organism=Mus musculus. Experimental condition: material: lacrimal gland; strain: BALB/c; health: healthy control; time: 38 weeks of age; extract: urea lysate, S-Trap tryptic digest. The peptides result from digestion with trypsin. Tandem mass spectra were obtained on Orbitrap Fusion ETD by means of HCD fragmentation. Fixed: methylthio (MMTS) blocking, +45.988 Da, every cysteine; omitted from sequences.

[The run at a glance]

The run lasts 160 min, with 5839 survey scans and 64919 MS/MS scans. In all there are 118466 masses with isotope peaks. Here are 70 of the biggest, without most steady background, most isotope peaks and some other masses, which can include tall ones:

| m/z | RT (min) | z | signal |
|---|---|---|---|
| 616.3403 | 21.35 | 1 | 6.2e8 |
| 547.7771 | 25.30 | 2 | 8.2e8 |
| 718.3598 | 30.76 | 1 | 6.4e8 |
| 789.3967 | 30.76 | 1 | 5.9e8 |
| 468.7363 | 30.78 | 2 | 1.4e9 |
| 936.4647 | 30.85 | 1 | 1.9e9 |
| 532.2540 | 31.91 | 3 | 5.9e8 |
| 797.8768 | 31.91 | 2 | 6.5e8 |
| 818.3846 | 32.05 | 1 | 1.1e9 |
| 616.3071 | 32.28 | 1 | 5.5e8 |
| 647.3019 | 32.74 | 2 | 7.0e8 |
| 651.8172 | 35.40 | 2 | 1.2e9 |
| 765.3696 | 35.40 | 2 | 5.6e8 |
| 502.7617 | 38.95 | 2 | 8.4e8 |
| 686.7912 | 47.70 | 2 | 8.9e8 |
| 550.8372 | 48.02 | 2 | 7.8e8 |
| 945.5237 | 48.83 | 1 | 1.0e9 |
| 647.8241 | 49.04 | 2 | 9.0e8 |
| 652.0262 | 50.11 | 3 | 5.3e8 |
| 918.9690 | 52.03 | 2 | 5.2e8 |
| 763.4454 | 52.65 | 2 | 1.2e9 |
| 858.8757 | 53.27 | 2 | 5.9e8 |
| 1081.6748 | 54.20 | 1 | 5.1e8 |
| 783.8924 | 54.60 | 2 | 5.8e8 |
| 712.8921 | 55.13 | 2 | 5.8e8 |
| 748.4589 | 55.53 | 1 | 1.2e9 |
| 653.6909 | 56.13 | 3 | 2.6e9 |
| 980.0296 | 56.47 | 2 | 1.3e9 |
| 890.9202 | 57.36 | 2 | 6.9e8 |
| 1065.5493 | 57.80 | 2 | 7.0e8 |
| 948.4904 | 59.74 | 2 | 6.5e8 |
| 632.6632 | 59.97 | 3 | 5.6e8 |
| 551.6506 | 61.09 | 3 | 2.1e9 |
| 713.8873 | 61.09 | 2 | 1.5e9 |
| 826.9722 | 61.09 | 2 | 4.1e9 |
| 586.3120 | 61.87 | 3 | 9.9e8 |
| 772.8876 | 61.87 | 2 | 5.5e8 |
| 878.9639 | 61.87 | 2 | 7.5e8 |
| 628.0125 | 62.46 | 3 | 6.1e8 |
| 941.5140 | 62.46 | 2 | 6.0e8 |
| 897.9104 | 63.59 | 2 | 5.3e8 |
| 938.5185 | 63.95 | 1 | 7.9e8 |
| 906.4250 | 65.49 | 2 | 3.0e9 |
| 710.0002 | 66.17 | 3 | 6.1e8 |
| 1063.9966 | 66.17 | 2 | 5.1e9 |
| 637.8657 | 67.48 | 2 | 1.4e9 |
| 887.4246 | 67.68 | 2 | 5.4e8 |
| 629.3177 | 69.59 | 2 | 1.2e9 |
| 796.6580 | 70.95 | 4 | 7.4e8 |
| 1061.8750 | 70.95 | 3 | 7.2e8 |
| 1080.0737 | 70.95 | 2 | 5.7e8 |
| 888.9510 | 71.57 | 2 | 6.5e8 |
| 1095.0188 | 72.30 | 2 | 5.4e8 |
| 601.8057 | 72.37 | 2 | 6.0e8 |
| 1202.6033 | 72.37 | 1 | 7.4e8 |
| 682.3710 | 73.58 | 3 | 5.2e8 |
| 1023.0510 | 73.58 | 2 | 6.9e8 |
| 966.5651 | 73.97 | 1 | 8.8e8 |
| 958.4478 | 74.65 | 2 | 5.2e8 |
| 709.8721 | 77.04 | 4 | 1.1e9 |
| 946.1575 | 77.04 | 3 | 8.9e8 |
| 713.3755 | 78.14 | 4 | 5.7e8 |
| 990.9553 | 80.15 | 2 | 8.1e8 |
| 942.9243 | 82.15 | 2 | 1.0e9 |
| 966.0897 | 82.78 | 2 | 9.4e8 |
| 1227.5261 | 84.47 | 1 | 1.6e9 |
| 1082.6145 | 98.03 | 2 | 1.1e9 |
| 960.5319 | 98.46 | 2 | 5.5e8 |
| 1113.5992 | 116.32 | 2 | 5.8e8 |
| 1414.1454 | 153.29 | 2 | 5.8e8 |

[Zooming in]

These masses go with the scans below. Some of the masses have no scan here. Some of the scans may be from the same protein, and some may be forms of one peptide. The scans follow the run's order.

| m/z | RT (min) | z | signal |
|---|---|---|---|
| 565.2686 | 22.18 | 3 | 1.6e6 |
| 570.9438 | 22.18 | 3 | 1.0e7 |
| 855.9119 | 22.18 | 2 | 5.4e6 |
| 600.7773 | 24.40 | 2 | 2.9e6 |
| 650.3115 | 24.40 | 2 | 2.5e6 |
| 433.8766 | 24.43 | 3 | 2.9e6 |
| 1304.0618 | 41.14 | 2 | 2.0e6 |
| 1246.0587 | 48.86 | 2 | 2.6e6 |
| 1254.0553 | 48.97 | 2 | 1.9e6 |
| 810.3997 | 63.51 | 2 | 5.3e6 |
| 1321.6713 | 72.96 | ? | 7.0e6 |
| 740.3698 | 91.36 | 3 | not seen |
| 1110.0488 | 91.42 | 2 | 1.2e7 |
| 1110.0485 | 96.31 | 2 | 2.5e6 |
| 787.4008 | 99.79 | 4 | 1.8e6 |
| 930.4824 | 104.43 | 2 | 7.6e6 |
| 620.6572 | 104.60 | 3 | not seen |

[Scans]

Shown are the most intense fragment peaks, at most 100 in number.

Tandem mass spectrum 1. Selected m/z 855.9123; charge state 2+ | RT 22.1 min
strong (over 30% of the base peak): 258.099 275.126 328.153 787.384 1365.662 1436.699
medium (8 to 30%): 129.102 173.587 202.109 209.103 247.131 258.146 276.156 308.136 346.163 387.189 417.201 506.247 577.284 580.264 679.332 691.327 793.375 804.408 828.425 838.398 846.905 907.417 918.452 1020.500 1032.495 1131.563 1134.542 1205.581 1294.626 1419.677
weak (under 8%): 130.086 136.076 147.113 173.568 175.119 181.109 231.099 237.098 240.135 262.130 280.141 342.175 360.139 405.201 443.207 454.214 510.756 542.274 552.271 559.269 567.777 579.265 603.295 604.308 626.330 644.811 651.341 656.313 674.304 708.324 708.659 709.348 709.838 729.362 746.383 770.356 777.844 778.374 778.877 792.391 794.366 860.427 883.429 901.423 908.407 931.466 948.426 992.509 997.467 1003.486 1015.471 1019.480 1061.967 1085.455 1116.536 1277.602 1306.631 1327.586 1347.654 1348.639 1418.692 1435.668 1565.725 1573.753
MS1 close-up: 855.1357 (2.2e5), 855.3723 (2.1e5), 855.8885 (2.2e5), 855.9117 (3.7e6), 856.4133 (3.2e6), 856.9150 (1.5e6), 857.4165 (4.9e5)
Peptide candidates:
#1 HHAAYVNNLNATEEK, very high
Marked peaks:
129.102	y1-H2O
130.086	y1-NH3
136.076	immonium Y
147.113	y1
181.109	internal HA-CO
209.103	internal HA
231.099	internal TE
247.131	a2
258.146	y2-H2O
275.126	b2
276.156	y2
280.141	internal HAA
328.153	b3-H2O
342.175	internal NNL
346.163	b3
360.139	internal TEE
387.189	y3-H2O
405.201	y3
417.201	b4
443.207	internal HAAY
454.214	b8 2+
506.247	y4
510.756	b9 2+
552.271	a5
559.269	y5-H2O
567.777	b10 2+
577.284	y5
580.264	b5
603.295	b11 2+
644.811	b12-H2O 2+
651.341	a6
674.304	y6-NH3
679.332	b6
691.327	y6
778.374	y14-H2O 2+
778.877	y14-NH3 2+
787.384	y14 2+
793.375	b7
804.408	y7
846.905	precursor-H2O 2+
901.423	y8-NH3
907.417	b8
918.452	y8
992.509	a9
1003.486	b9-NH3
1015.471	y9-NH3
1020.500	b9
1032.495	y9
1116.536	b10-H2O
1131.563	y10
1134.542	b10
1205.581	b11
1277.602	y11-NH3
1294.626	y11
1306.631	b12
1347.654	y12-H2O
1348.639	y12-NH3
1365.662	y12
1418.692	y13-H2O
1419.677	y13-NH3
1435.668	b13
1436.699	y13
1573.753	y14

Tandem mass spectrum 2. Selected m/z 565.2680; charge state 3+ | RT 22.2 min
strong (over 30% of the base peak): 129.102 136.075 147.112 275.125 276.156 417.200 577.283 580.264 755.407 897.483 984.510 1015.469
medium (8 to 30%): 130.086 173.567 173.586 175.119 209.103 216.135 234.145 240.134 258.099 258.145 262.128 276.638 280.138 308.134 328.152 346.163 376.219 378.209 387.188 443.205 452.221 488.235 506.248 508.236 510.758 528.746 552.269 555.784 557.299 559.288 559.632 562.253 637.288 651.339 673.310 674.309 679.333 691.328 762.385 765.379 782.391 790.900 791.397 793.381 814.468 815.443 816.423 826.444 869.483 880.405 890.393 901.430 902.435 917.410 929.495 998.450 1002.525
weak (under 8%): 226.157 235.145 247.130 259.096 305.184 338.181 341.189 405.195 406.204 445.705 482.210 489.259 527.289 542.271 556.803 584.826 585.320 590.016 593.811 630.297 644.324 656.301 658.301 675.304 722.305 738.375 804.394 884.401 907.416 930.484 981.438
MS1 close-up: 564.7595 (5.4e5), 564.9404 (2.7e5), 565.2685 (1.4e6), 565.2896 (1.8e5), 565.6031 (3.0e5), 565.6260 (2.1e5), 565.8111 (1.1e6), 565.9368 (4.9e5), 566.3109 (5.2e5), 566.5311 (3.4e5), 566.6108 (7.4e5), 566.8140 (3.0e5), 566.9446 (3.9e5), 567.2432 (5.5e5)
Relative to scan 1, the neutral mass is about 17.03 Da lighter. Shared peaks include that scan's b6, b7, y1, y2, y3, y4, y5 and y6. Shifted by that mass, divided by the ion's charge: scan 1's b8 to 890.393, b8 2+ to 445.705, y8 to 901.430, y9 to 1015.469.
Peptide candidates:
#1 HHAAYVNN[Ammonia-loss]LNATEEK, low
#2 HHAAYVNNLN[Ammonia-loss]ATEEK, very low
Marked peaks for the leading candidate:
129.102	y1-H2O
130.086	y1-NH3
136.075	immonium Y
147.112	y1
173.586	b3 2+
209.103	b4 2+
247.130	a2
258.145	y2-H2O
275.125	b2
276.156	y2
280.138	y5-H2O 2+
328.152	b3-H2O
346.163	b3
387.188	y3-H2O
405.195	y3
417.200	b4
443.205	internal HAAY
445.705	b8 2+
488.235	y4-H2O
506.248	y4
508.236	y9 2+
552.269	a5
562.253	b5-H2O
577.283	y5
580.264	b5
630.297	y11-H2O 2+
651.339	a6
673.310	y6-H2O
674.309	y6-NH3
679.333	b6
691.328	y6
765.379	a7
793.381	b7
884.401	y8-NH3
890.393	b8
901.430	y8
998.450	y9-NH3
1015.469	y9

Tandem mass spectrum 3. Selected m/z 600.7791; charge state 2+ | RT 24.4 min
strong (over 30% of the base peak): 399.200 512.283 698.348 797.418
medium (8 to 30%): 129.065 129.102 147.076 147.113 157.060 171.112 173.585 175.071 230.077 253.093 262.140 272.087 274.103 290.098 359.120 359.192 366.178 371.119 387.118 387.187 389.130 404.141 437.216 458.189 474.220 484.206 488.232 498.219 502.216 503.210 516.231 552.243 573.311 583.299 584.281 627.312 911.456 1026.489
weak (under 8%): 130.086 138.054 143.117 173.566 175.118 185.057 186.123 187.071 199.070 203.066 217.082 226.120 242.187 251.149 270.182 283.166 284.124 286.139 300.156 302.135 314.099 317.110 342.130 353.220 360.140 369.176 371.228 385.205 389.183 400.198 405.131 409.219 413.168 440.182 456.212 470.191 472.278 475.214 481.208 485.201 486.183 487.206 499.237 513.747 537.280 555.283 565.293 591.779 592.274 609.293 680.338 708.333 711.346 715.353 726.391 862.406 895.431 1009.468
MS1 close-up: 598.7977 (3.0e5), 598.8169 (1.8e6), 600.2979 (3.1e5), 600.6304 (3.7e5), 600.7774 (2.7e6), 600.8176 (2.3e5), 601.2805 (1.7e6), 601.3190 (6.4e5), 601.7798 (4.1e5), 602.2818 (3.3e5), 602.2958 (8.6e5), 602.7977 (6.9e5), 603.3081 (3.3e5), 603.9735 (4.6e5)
Peptide candidates:
#1 SSDNVADLHDK, very high
Marked peaks:
129.102	y1-H2O
130.086	y1-NH3
143.117	internal VA-CO
147.076	a2
147.113	y1
157.060	b2-H2O
171.112	internal VA
175.071	b2
185.057	internal SD-H2O
187.071	internal AD
203.066	internal SD
230.077	internal DN
251.149	internal LH
253.093	internal HD
262.140	y2
272.087	b3-H2O
286.139	internal VAD
290.098	b3
300.156	internal ADL
317.110	internal SDN
366.178	internal DLH
387.118	b4-NH3
399.200	y3
404.141	b4
437.216	internal ADLH
475.214	a5
481.208	internal DLHD
485.201	b5-H2O
486.183	b5-NH3
503.210	b5
512.283	y4
513.747	y9 2+
591.779	precursor-H2O 2+
592.274	precursor-NH3 2+
609.293	y5-H2O
627.312	y5
680.338	y6-H2O
698.348	y6
797.418	y7
911.456	y8
1009.468	y9-NH3
1026.489	y9

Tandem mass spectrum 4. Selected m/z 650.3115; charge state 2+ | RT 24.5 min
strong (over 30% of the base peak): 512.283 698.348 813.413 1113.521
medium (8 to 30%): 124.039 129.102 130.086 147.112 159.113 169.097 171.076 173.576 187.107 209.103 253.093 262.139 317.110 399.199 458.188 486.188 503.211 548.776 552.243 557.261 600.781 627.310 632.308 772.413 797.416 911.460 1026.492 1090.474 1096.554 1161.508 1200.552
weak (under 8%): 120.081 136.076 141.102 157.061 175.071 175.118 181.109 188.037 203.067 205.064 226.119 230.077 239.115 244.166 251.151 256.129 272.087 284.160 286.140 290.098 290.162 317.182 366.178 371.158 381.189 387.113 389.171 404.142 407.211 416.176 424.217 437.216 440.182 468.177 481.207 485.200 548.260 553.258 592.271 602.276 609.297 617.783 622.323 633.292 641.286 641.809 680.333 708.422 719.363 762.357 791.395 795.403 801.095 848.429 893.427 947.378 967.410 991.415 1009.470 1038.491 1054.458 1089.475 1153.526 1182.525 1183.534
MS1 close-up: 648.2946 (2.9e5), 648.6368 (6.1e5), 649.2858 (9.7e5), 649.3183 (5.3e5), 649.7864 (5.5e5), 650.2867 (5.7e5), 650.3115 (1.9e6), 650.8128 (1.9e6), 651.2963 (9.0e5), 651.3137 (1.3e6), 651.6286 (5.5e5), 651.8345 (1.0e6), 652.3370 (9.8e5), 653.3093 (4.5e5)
Relative to scan 3, this peptide measures about 99.06 Da heavier. The two peak together, so the shorter may have broken off the longer in the ion source. Shared peaks include scan 3's y2, y3, y4, y5, y6, y7, y8 and y9. Shifted by that mass: that scan's b3 to 389.171 (b4 here), b4 to 503.211 (b5 here), b5 to 602.276 (b6 here).
Peptide candidates:
#1 VSSDNVADLHDK, very high
Marked peaks:
129.102	y1-H2O
130.086	y1-NH3
147.112	y1
157.061	internal SS-H2O
159.113	a2
169.097	b2-H2O
175.071	internal SS
187.107	b2
203.067	internal SD
230.077	internal DN
251.151	internal LH
253.093	internal HD
256.129	b3-H2O
262.139	y2
272.087	internal SSD-H2O
286.140	internal VAD
290.098	internal SSD
317.110	internal SDN
366.178	internal DLH
371.158	b4-H2O
381.189	y3-H2O
389.171	b4
399.199	y3
404.142	internal SSDN
416.176	internal SDNV
437.216	internal ADLH
481.207	internal DLHD
485.200	b5-H2O
486.188	b5-NH3
503.211	b5
512.283	y4
548.260	y10-H2O 2+
557.261	y10 2+
592.271	y11-NH3 2+
600.781	y11 2+
602.276	b6
609.297	y5-H2O
627.310	y5
641.809	precursor-NH3 2+
680.333	y6-H2O
698.348	y6
797.416	y7
911.460	y8
1009.470	y9-NH3
1026.492	y9
1038.491	b10
1113.521	y10
1153.526	b11
1182.525	y11-H2O
1183.534	y11-NH3
1200.552	y11

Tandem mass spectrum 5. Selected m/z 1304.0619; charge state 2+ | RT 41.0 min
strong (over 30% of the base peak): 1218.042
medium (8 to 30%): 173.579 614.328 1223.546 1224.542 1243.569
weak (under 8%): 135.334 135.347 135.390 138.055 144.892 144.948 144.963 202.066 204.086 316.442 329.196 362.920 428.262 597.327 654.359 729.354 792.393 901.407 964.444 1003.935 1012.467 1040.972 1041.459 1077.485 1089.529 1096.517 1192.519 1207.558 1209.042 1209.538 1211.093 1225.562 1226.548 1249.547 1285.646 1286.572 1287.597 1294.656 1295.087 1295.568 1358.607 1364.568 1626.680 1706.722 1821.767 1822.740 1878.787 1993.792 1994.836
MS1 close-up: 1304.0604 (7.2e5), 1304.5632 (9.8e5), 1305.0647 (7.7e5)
Peptide candidates:
#1 GDP[Oxidation]GPSGPP[Oxidation]GIP[Oxidation]GDDGERGDDGEVGPR, very low
Marked peaks:
329.196	y3
428.262	y4
614.328	y6
729.354	y7
901.407	y9
964.444	b11
1003.935	y20-NH3 2+
1012.467	y20 2+
1040.972	y21 2+
1077.485	b12
1209.042	y25-H2O 2+
1209.538	y25-NH3 2+
1218.042	y25 2+
1225.562	y12-H2O
1226.548	y12-NH3
1243.569	y12
1249.547	b14
1295.087	precursor-H2O 2+
1295.568	precursor-NH3 2+
1358.607	y13
1364.568	b15
1626.680	y16-NH3
1706.722	b18
1878.787	b20
1993.792	b21

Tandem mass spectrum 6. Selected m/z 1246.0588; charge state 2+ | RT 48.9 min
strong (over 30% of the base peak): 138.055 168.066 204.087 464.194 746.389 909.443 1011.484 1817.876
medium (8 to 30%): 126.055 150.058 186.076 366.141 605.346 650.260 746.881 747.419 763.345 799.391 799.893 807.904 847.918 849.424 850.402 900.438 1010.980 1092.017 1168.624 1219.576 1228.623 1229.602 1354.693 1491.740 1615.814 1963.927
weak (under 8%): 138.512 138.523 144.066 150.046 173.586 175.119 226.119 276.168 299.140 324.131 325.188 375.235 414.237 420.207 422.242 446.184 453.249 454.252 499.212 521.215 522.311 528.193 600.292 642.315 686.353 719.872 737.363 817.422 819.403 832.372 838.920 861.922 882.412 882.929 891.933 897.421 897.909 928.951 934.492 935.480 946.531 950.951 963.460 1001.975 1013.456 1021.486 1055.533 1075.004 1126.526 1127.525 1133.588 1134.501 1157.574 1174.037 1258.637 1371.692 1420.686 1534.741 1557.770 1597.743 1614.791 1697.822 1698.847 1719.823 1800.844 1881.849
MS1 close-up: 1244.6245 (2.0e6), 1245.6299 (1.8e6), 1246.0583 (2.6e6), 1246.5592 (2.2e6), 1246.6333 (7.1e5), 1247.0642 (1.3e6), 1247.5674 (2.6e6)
Peptide candidates:
#1 YYHGELSYLN[Glycan:HexNAc2Hex2Fuc1]VTR, high
Marked peaks:
138.055	ox HexNAc fragment
144.066	ox HexNAc fragment
168.066	ox HexNAc-2H2O
175.119	y1
186.076	ox HexNAc-H2O
204.087	ox HexNAc
276.168	y2
299.140	a2
324.131	internal HGE
366.141	ox HexHexNAc
375.235	y3
446.184	b3-H2O
464.194	b3
521.215	b4
528.193	ox Hex2HexNAc
650.260	b5
747.419	y6-H2O
763.345	b6
807.904	Y0 2+
832.372	b7-H2O
909.443	Y1 2+
1010.980	Y2 2+
1011.484	Y2 2+ isotope
1092.017	Y3 2+
1126.526	b9
1127.525	b9 isotope
1614.791	Y0
1817.876	Y1
1963.927	Y1+Fuc

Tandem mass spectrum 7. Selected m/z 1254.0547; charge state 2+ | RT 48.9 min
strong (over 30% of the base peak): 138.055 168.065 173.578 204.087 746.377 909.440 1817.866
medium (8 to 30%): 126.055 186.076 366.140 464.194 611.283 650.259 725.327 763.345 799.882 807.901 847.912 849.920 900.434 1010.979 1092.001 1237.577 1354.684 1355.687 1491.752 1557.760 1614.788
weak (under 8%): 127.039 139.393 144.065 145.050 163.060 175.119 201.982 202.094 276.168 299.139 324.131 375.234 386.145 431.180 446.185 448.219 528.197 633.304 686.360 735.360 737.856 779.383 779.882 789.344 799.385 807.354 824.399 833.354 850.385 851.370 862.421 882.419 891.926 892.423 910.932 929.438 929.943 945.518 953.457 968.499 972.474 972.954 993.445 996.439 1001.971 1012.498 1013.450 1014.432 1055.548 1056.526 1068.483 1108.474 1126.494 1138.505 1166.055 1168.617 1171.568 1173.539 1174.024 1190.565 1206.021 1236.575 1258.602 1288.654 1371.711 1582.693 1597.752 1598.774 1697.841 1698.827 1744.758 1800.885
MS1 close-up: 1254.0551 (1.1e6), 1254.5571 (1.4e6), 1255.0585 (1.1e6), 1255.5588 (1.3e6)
Peptide candidates:
#1 YYHGELSYLN[Glycan:HexNAc2Hex3]VTR, high
Marked peaks:
138.055	ox HexNAc fragment
144.065	ox HexNAc fragment
168.065	ox HexNAc-2H2O
175.119	y1
186.076	ox HexNAc-H2O
204.087	ox HexNAc
276.168	y2
299.139	a2
324.131	internal HGE
366.140	ox HexHexNAc
375.234	y3
446.185	b3-H2O
464.194	b3
528.197	ox Hex2HexNAc
650.259	b5
763.345	b6
807.901	Y0 2+
850.385	b7
909.440	Y1 2+
1010.979	Y2 2+
1013.450	b8
1092.001	Y3 2+
1288.654	y11
1614.788	Y0
1817.866	Y1

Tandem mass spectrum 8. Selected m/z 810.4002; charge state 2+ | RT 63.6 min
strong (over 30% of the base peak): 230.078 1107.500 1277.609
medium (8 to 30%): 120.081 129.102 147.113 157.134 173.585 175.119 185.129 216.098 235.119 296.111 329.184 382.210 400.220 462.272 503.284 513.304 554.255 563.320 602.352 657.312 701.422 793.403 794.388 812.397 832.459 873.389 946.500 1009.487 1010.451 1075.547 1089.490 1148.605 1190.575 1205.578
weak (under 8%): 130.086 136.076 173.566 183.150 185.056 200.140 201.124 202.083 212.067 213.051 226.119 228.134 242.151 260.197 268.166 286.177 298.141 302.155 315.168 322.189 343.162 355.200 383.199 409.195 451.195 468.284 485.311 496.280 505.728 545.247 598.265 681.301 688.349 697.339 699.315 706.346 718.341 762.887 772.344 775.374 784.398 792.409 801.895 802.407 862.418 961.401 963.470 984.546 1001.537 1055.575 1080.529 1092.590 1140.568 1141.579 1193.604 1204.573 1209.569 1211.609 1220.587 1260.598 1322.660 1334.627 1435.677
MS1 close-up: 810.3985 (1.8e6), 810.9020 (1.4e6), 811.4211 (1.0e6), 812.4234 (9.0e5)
Peptide candidates:
#1 ALTNLPHTDFTLCK, very high
Marked peaks:
120.081	immonium F
129.102	y1-H2O
130.086	y1-NH3
147.113	y1
157.134	a2
185.129	b2
268.166	b3-H2O
286.177	b3
296.111	y2
329.184	internal LTN
382.210	b4-H2O
400.220	b4
409.195	y3
451.195	internal PHTD
485.311	a5
496.280	b5-NH3
505.728	y8 2+
513.304	b5
545.247	y9-H2O 2+
554.255	y9 2+
598.265	internal PHTDF
657.312	y5
699.315	internal PHTDFT
718.341	y12 2+
772.344	y6
801.895	precursor-NH3 2+
873.389	y7
1010.451	y8
1089.490	y9-H2O
1107.500	y9
1193.604	b11-H2O
1211.609	b11
1220.587	y10
1334.627	y11
1435.677	y12
Likely also present: DNISDENMVVNELK/2 at m/z 810.38, with b2 230.078, y2 260.197, b3 343.162, y4 503.284, y5 602.352, y6 701.422, y7 832.459, y8 946.500, y9 1075.547, y10 1190.575, y11 1277.609

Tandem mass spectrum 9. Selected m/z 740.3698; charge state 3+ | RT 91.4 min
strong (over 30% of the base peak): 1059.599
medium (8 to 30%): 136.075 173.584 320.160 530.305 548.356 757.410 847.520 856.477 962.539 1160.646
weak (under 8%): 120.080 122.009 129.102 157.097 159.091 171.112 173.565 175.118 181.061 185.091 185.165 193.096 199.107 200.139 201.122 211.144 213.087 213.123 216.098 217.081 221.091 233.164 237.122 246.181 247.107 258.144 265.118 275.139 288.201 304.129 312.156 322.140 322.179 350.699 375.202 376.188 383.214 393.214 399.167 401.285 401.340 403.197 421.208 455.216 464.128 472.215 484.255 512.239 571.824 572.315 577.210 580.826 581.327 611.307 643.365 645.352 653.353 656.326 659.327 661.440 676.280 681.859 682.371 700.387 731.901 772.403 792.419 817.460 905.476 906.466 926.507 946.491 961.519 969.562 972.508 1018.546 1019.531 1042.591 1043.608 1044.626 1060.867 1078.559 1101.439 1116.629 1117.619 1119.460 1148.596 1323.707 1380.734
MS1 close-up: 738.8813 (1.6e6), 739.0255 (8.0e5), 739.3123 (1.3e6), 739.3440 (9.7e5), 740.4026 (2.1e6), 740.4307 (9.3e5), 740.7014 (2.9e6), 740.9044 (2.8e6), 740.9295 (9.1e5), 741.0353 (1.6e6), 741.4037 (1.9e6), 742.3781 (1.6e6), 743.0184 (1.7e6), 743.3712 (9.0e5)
Peptide candidates:
#1 GGCEAIVDTGTSLLVGPVEEVK, high
Marked peaks:
129.102	y1-H2O
246.181	y2
350.699	y6 2+
464.128	b5
577.210	b6
676.280	b7
682.371	y6-H2O
700.387	y6
757.410	y7
856.477	y8
969.562	y9
Likely also present: VGYTPDWIFLLR/2 at m/z 740.40, with b2 157.097, y1 175.118, y2 288.201, b3 320.160, y3 401.285, b4 421.208, y4 548.356, y5 661.440, y6 847.520, y8 1059.599, y9 1160.646, y10 1323.707, y11 1380.734

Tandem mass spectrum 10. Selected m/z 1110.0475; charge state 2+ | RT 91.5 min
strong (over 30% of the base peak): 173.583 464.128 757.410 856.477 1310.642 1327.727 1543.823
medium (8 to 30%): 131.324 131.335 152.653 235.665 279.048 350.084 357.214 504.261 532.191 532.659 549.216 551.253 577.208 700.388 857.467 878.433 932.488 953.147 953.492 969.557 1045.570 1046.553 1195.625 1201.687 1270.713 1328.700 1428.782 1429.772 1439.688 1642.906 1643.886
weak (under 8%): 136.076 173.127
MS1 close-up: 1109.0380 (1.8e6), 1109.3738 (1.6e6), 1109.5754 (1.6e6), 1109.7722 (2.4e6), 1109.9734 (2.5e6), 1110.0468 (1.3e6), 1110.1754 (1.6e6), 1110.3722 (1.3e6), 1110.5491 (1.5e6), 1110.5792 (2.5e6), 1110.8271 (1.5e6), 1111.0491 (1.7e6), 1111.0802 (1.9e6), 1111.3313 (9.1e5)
Same neutral mass as scan 9, in a different charge state and at about the same time. The peaks in common include scan 9's b5, b6, y6, y7, y8 and y9.
Peptide candidates:
#1 GGCEAIVDTGTSLLVGPVEEVK, very high
Marked peaks:
279.048	internal CE
350.084	internal CEA
357.214	y3-H2O
464.128	b5
504.261	y4
549.216	a6
577.208	b6
700.388	y6
757.410	y7
856.477	y8
969.557	y9
1270.713	y12
1327.727	y13
1428.782	y14
1543.823	y15
1642.906	y16

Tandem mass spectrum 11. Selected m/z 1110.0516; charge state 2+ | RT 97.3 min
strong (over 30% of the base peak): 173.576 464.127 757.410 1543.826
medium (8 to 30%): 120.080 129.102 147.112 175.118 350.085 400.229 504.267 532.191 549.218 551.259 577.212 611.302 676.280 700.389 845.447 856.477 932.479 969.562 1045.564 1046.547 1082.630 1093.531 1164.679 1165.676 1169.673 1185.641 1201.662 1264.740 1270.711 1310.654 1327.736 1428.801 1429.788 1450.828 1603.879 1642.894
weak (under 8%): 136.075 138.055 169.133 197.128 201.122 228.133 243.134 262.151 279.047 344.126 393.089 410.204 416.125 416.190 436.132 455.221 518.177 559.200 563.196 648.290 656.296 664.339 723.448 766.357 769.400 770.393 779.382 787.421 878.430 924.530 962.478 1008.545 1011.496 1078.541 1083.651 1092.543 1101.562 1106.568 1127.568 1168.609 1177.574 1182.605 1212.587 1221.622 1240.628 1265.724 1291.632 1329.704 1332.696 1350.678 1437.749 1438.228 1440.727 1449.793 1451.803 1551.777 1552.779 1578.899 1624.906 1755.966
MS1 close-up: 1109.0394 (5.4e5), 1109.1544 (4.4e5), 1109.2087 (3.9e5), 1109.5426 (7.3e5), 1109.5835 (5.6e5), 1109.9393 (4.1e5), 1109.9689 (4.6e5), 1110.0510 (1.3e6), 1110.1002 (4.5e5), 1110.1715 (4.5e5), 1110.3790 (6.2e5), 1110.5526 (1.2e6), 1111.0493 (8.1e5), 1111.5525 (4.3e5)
The same neutral mass as scan 9, in a different charge state, but 6 min later. The peaks in common include scan 9's b5, b6, b7, y6, y7, y8 and y9.
Peptide candidates:
#1 GGCEAIVDTGTSLLVGPVEEVK, very high
Marked peaks:
129.102	y1-H2O
147.112	y1
350.085	internal CEA
393.089	b4
436.132	a5
464.127	b5
504.267	y4
549.218	a6
559.200	b6-H2O
577.212	b6
676.280	b7
700.389	y6
757.410	y7
856.477	y8
969.562	y9
1169.673	y11
1270.711	y12
1327.736	y13
1428.801	y14
1543.826	y15
1642.894	y16
1755.966	y17

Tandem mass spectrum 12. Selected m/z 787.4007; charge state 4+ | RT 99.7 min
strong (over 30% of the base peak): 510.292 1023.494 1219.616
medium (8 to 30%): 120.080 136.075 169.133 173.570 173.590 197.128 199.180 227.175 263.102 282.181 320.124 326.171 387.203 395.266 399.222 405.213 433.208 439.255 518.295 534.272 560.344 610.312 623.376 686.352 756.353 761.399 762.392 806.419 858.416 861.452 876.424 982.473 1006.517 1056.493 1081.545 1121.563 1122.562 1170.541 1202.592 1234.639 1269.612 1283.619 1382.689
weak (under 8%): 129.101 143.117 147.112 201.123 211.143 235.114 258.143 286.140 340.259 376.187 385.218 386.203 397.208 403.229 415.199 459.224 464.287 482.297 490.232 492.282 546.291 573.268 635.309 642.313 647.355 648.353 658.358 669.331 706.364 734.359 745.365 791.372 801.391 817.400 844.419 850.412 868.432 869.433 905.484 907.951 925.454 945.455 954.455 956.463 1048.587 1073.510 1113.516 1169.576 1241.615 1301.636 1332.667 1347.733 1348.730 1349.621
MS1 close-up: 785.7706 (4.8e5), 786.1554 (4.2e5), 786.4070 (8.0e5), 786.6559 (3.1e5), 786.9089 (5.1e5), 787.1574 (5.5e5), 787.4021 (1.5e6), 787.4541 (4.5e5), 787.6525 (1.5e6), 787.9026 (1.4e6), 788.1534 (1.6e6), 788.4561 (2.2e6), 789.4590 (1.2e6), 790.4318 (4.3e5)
Peptide candidates:
#1 FDGILGMGYPHISVNNVLPVFDNLMQQK, very high
Marked peaks:
120.080	immonium F
129.101	y1-H2O
136.075	immonium Y
147.112	y1
169.133	internal PV-CO
197.128	internal PV
199.180	internal IL-CO
201.123	internal IS
211.143	internal LP
227.175	internal IL
258.143	y2-NH3
263.102	b2
286.140	internal DGI
320.124	b3
385.218	y3-H2O
386.203	y3-NH3
399.222	internal DGIL
403.229	y3
405.213	a4
415.199	b4-H2O
433.208	b4
459.224	internal PVFD
490.232	internal FDNL
518.295	a5
534.272	y4
546.291	b5
573.268	internal PVFDN
610.312	y10 2+
642.313	b12-H2O 2+
647.355	y5
686.352	internal PVFDNL
706.364	a7
734.359	b7
761.399	y6
791.372	b8
801.391	b15 2+
858.416	b16 2+
876.424	y7
907.951	b17 2+
1023.494	y8
1122.562	y9
1170.541	b11-H2O
1202.592	y10-NH3
1219.616	y10
1241.615	b23-H2O 2+
1283.619	b12-H2O
1301.636	b12

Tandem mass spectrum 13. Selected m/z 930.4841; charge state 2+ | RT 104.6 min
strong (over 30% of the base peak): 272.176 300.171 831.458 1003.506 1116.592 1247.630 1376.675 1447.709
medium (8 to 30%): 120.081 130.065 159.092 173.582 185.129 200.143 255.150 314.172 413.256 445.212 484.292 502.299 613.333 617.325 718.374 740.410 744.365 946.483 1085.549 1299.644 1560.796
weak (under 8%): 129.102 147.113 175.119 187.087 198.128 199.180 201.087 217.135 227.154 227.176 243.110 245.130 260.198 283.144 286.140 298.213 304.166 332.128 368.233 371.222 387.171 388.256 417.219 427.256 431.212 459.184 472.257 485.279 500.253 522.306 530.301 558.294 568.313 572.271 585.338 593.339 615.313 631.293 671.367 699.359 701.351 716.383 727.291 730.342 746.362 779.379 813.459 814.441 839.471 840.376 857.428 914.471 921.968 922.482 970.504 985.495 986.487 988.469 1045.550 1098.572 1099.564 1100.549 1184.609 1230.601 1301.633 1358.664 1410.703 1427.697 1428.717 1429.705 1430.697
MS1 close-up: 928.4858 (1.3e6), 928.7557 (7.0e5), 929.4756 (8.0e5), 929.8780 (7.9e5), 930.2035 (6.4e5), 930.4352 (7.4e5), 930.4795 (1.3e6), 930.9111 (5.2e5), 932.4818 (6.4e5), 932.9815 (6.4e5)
Peptide candidates:
#1 WLLAEMLGDLTDNQLK, very high
Marked peaks:
129.102	y1-H2O
147.113	y1
159.092	immonium W
185.129	internal LA
199.180	internal LL-CO
201.087	internal AE
217.135	internal ML-CO
227.176	internal LL
243.110	internal NQ
245.130	internal ML
260.198	y2
272.176	a2
286.140	internal LGD
298.213	internal LLA
300.171	b2
314.172	internal LAE
332.128	internal AEM
388.256	y3
413.256	b3
427.256	internal LLAE
445.212	internal LAEM
459.184	internal TDNQ
484.292	b4
502.299	y4
585.338	a5
613.333	b5
615.313	y11-H2O 2+
617.325	y5
701.351	y6-NH3
718.374	y6
831.458	y7
921.968	precursor-NH3 2+
946.483	y8
985.495	y9-H2O
986.487	y9-NH3
1003.506	y9
1098.572	y10-H2O
1099.564	y10-NH3
1116.592	y10
1230.601	y11-NH3
1247.630	y11
1358.664	b12
1376.675	y12
1429.705	y13-H2O
1430.697	y13-NH3
1447.709	y13
1560.796	y14

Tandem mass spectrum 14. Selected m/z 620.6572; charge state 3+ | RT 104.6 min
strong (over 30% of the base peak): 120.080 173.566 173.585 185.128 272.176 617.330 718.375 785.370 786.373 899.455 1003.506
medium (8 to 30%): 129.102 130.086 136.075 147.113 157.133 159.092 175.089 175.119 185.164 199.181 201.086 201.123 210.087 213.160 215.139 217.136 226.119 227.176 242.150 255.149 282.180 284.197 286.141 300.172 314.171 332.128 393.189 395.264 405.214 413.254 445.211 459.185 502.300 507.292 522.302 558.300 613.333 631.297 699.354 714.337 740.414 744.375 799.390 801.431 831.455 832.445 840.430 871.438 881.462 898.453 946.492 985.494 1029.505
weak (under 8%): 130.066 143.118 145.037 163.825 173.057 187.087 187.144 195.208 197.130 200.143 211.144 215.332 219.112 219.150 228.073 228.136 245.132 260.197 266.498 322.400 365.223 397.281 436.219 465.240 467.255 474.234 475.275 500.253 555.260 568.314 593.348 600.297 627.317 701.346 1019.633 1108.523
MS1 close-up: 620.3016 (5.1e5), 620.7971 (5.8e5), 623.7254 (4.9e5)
The same neutral mass as scan 13, at another charge and at about the same time. Recurring here: scan 13's y1, y2, y4, y5, y6, y7, y8 and y9.
Peptide candidates:
#1 WLLAEMLGDLTDNQLK, very high
Marked peaks:
129.102	y1-H2O
130.086	y1-NH3
147.113	y1
159.092	immonium W
260.197	y2
272.176	a2
286.141	internal LGD
300.172	b2
314.171	internal LAE
332.128	internal AEM
413.254	b3
445.211	internal LAEM
459.185	internal TDNQ
465.240	y8-NH3 2+
502.300	y4
600.297	y5-NH3
613.333	b5
617.330	y5
701.346	y6-NH3
718.375	y6
744.375	b6
831.455	y7
946.492	y8
985.494	y9-H2O
1003.506	y9
1029.505	b9

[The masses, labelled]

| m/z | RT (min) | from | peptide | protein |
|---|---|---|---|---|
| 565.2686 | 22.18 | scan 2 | HHAAYVNN[Ammonia-loss]LNATEEK (uncertain) | Sod2, if the peptide is right |
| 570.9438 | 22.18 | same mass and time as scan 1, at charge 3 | HHAAYVNNLNATEEK | Sod2 |
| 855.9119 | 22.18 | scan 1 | HHAAYVNNLNATEEK | Sod2 |
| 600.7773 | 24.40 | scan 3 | SSDNVADLHDK | Psmb5 |
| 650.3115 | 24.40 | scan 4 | VSSDNVADLHDK | Psmb5 |
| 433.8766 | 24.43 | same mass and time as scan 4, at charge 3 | VSSDNVADLHDK | Psmb5 |
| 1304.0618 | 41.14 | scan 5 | GDP[Oxidation]GPSGPP[Oxidation]GIP[Oxidation]GDDGERGDDGEVGPR (only a guess) | Col5a1, if the peptide is right |
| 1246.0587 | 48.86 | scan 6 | YYHGELSYLN[Glycan:HexNAc2Hex2Fuc1]VTR | Ctsd |
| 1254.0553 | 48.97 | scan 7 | YYHGELSYLN[Glycan:HexNAc2Hex3]VTR | Ctsd |
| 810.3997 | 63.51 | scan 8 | ALTNLPHTDFTLCK | Eif3k |
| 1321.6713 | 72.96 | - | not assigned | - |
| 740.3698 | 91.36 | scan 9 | GGCEAIVDTGTSLLVGPVEEVK | Ctsd |
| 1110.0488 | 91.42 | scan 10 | GGCEAIVDTGTSLLVGPVEEVK | Ctsd |
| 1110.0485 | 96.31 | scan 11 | GGCEAIVDTGTSLLVGPVEEVK | Ctsd |
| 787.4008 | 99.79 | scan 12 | FDGILGMGYPHISVNNVLPVFDNLMQQK | Ctsd |
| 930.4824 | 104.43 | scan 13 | WLLAEMLGDLTDNQLK | Eif3k |
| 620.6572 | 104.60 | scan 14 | WLLAEMLGDLTDNQLK | Eif3k |

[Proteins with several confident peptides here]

- Scans 3 and 4: 2 peptides of Proteasome subunit beta type-5 (Psmb5, O55234). These scans cover residues 246-257 of its 264 residues.
- Scans 6, 7, 9, 10, 11 and 12: 3 peptides of Cathepsin D (Ctsd, P18242). These scans cover residues 193-220, 252-264 and 286-307 of its 410 residues.
- Scans 8, 13 and 14: 2 peptides of Eukaryotic translation initiation factor 3 subunit K (Eif3k, Q9DBZ5). These scans cover residues 73-86 and 156-171 of its 218 residues.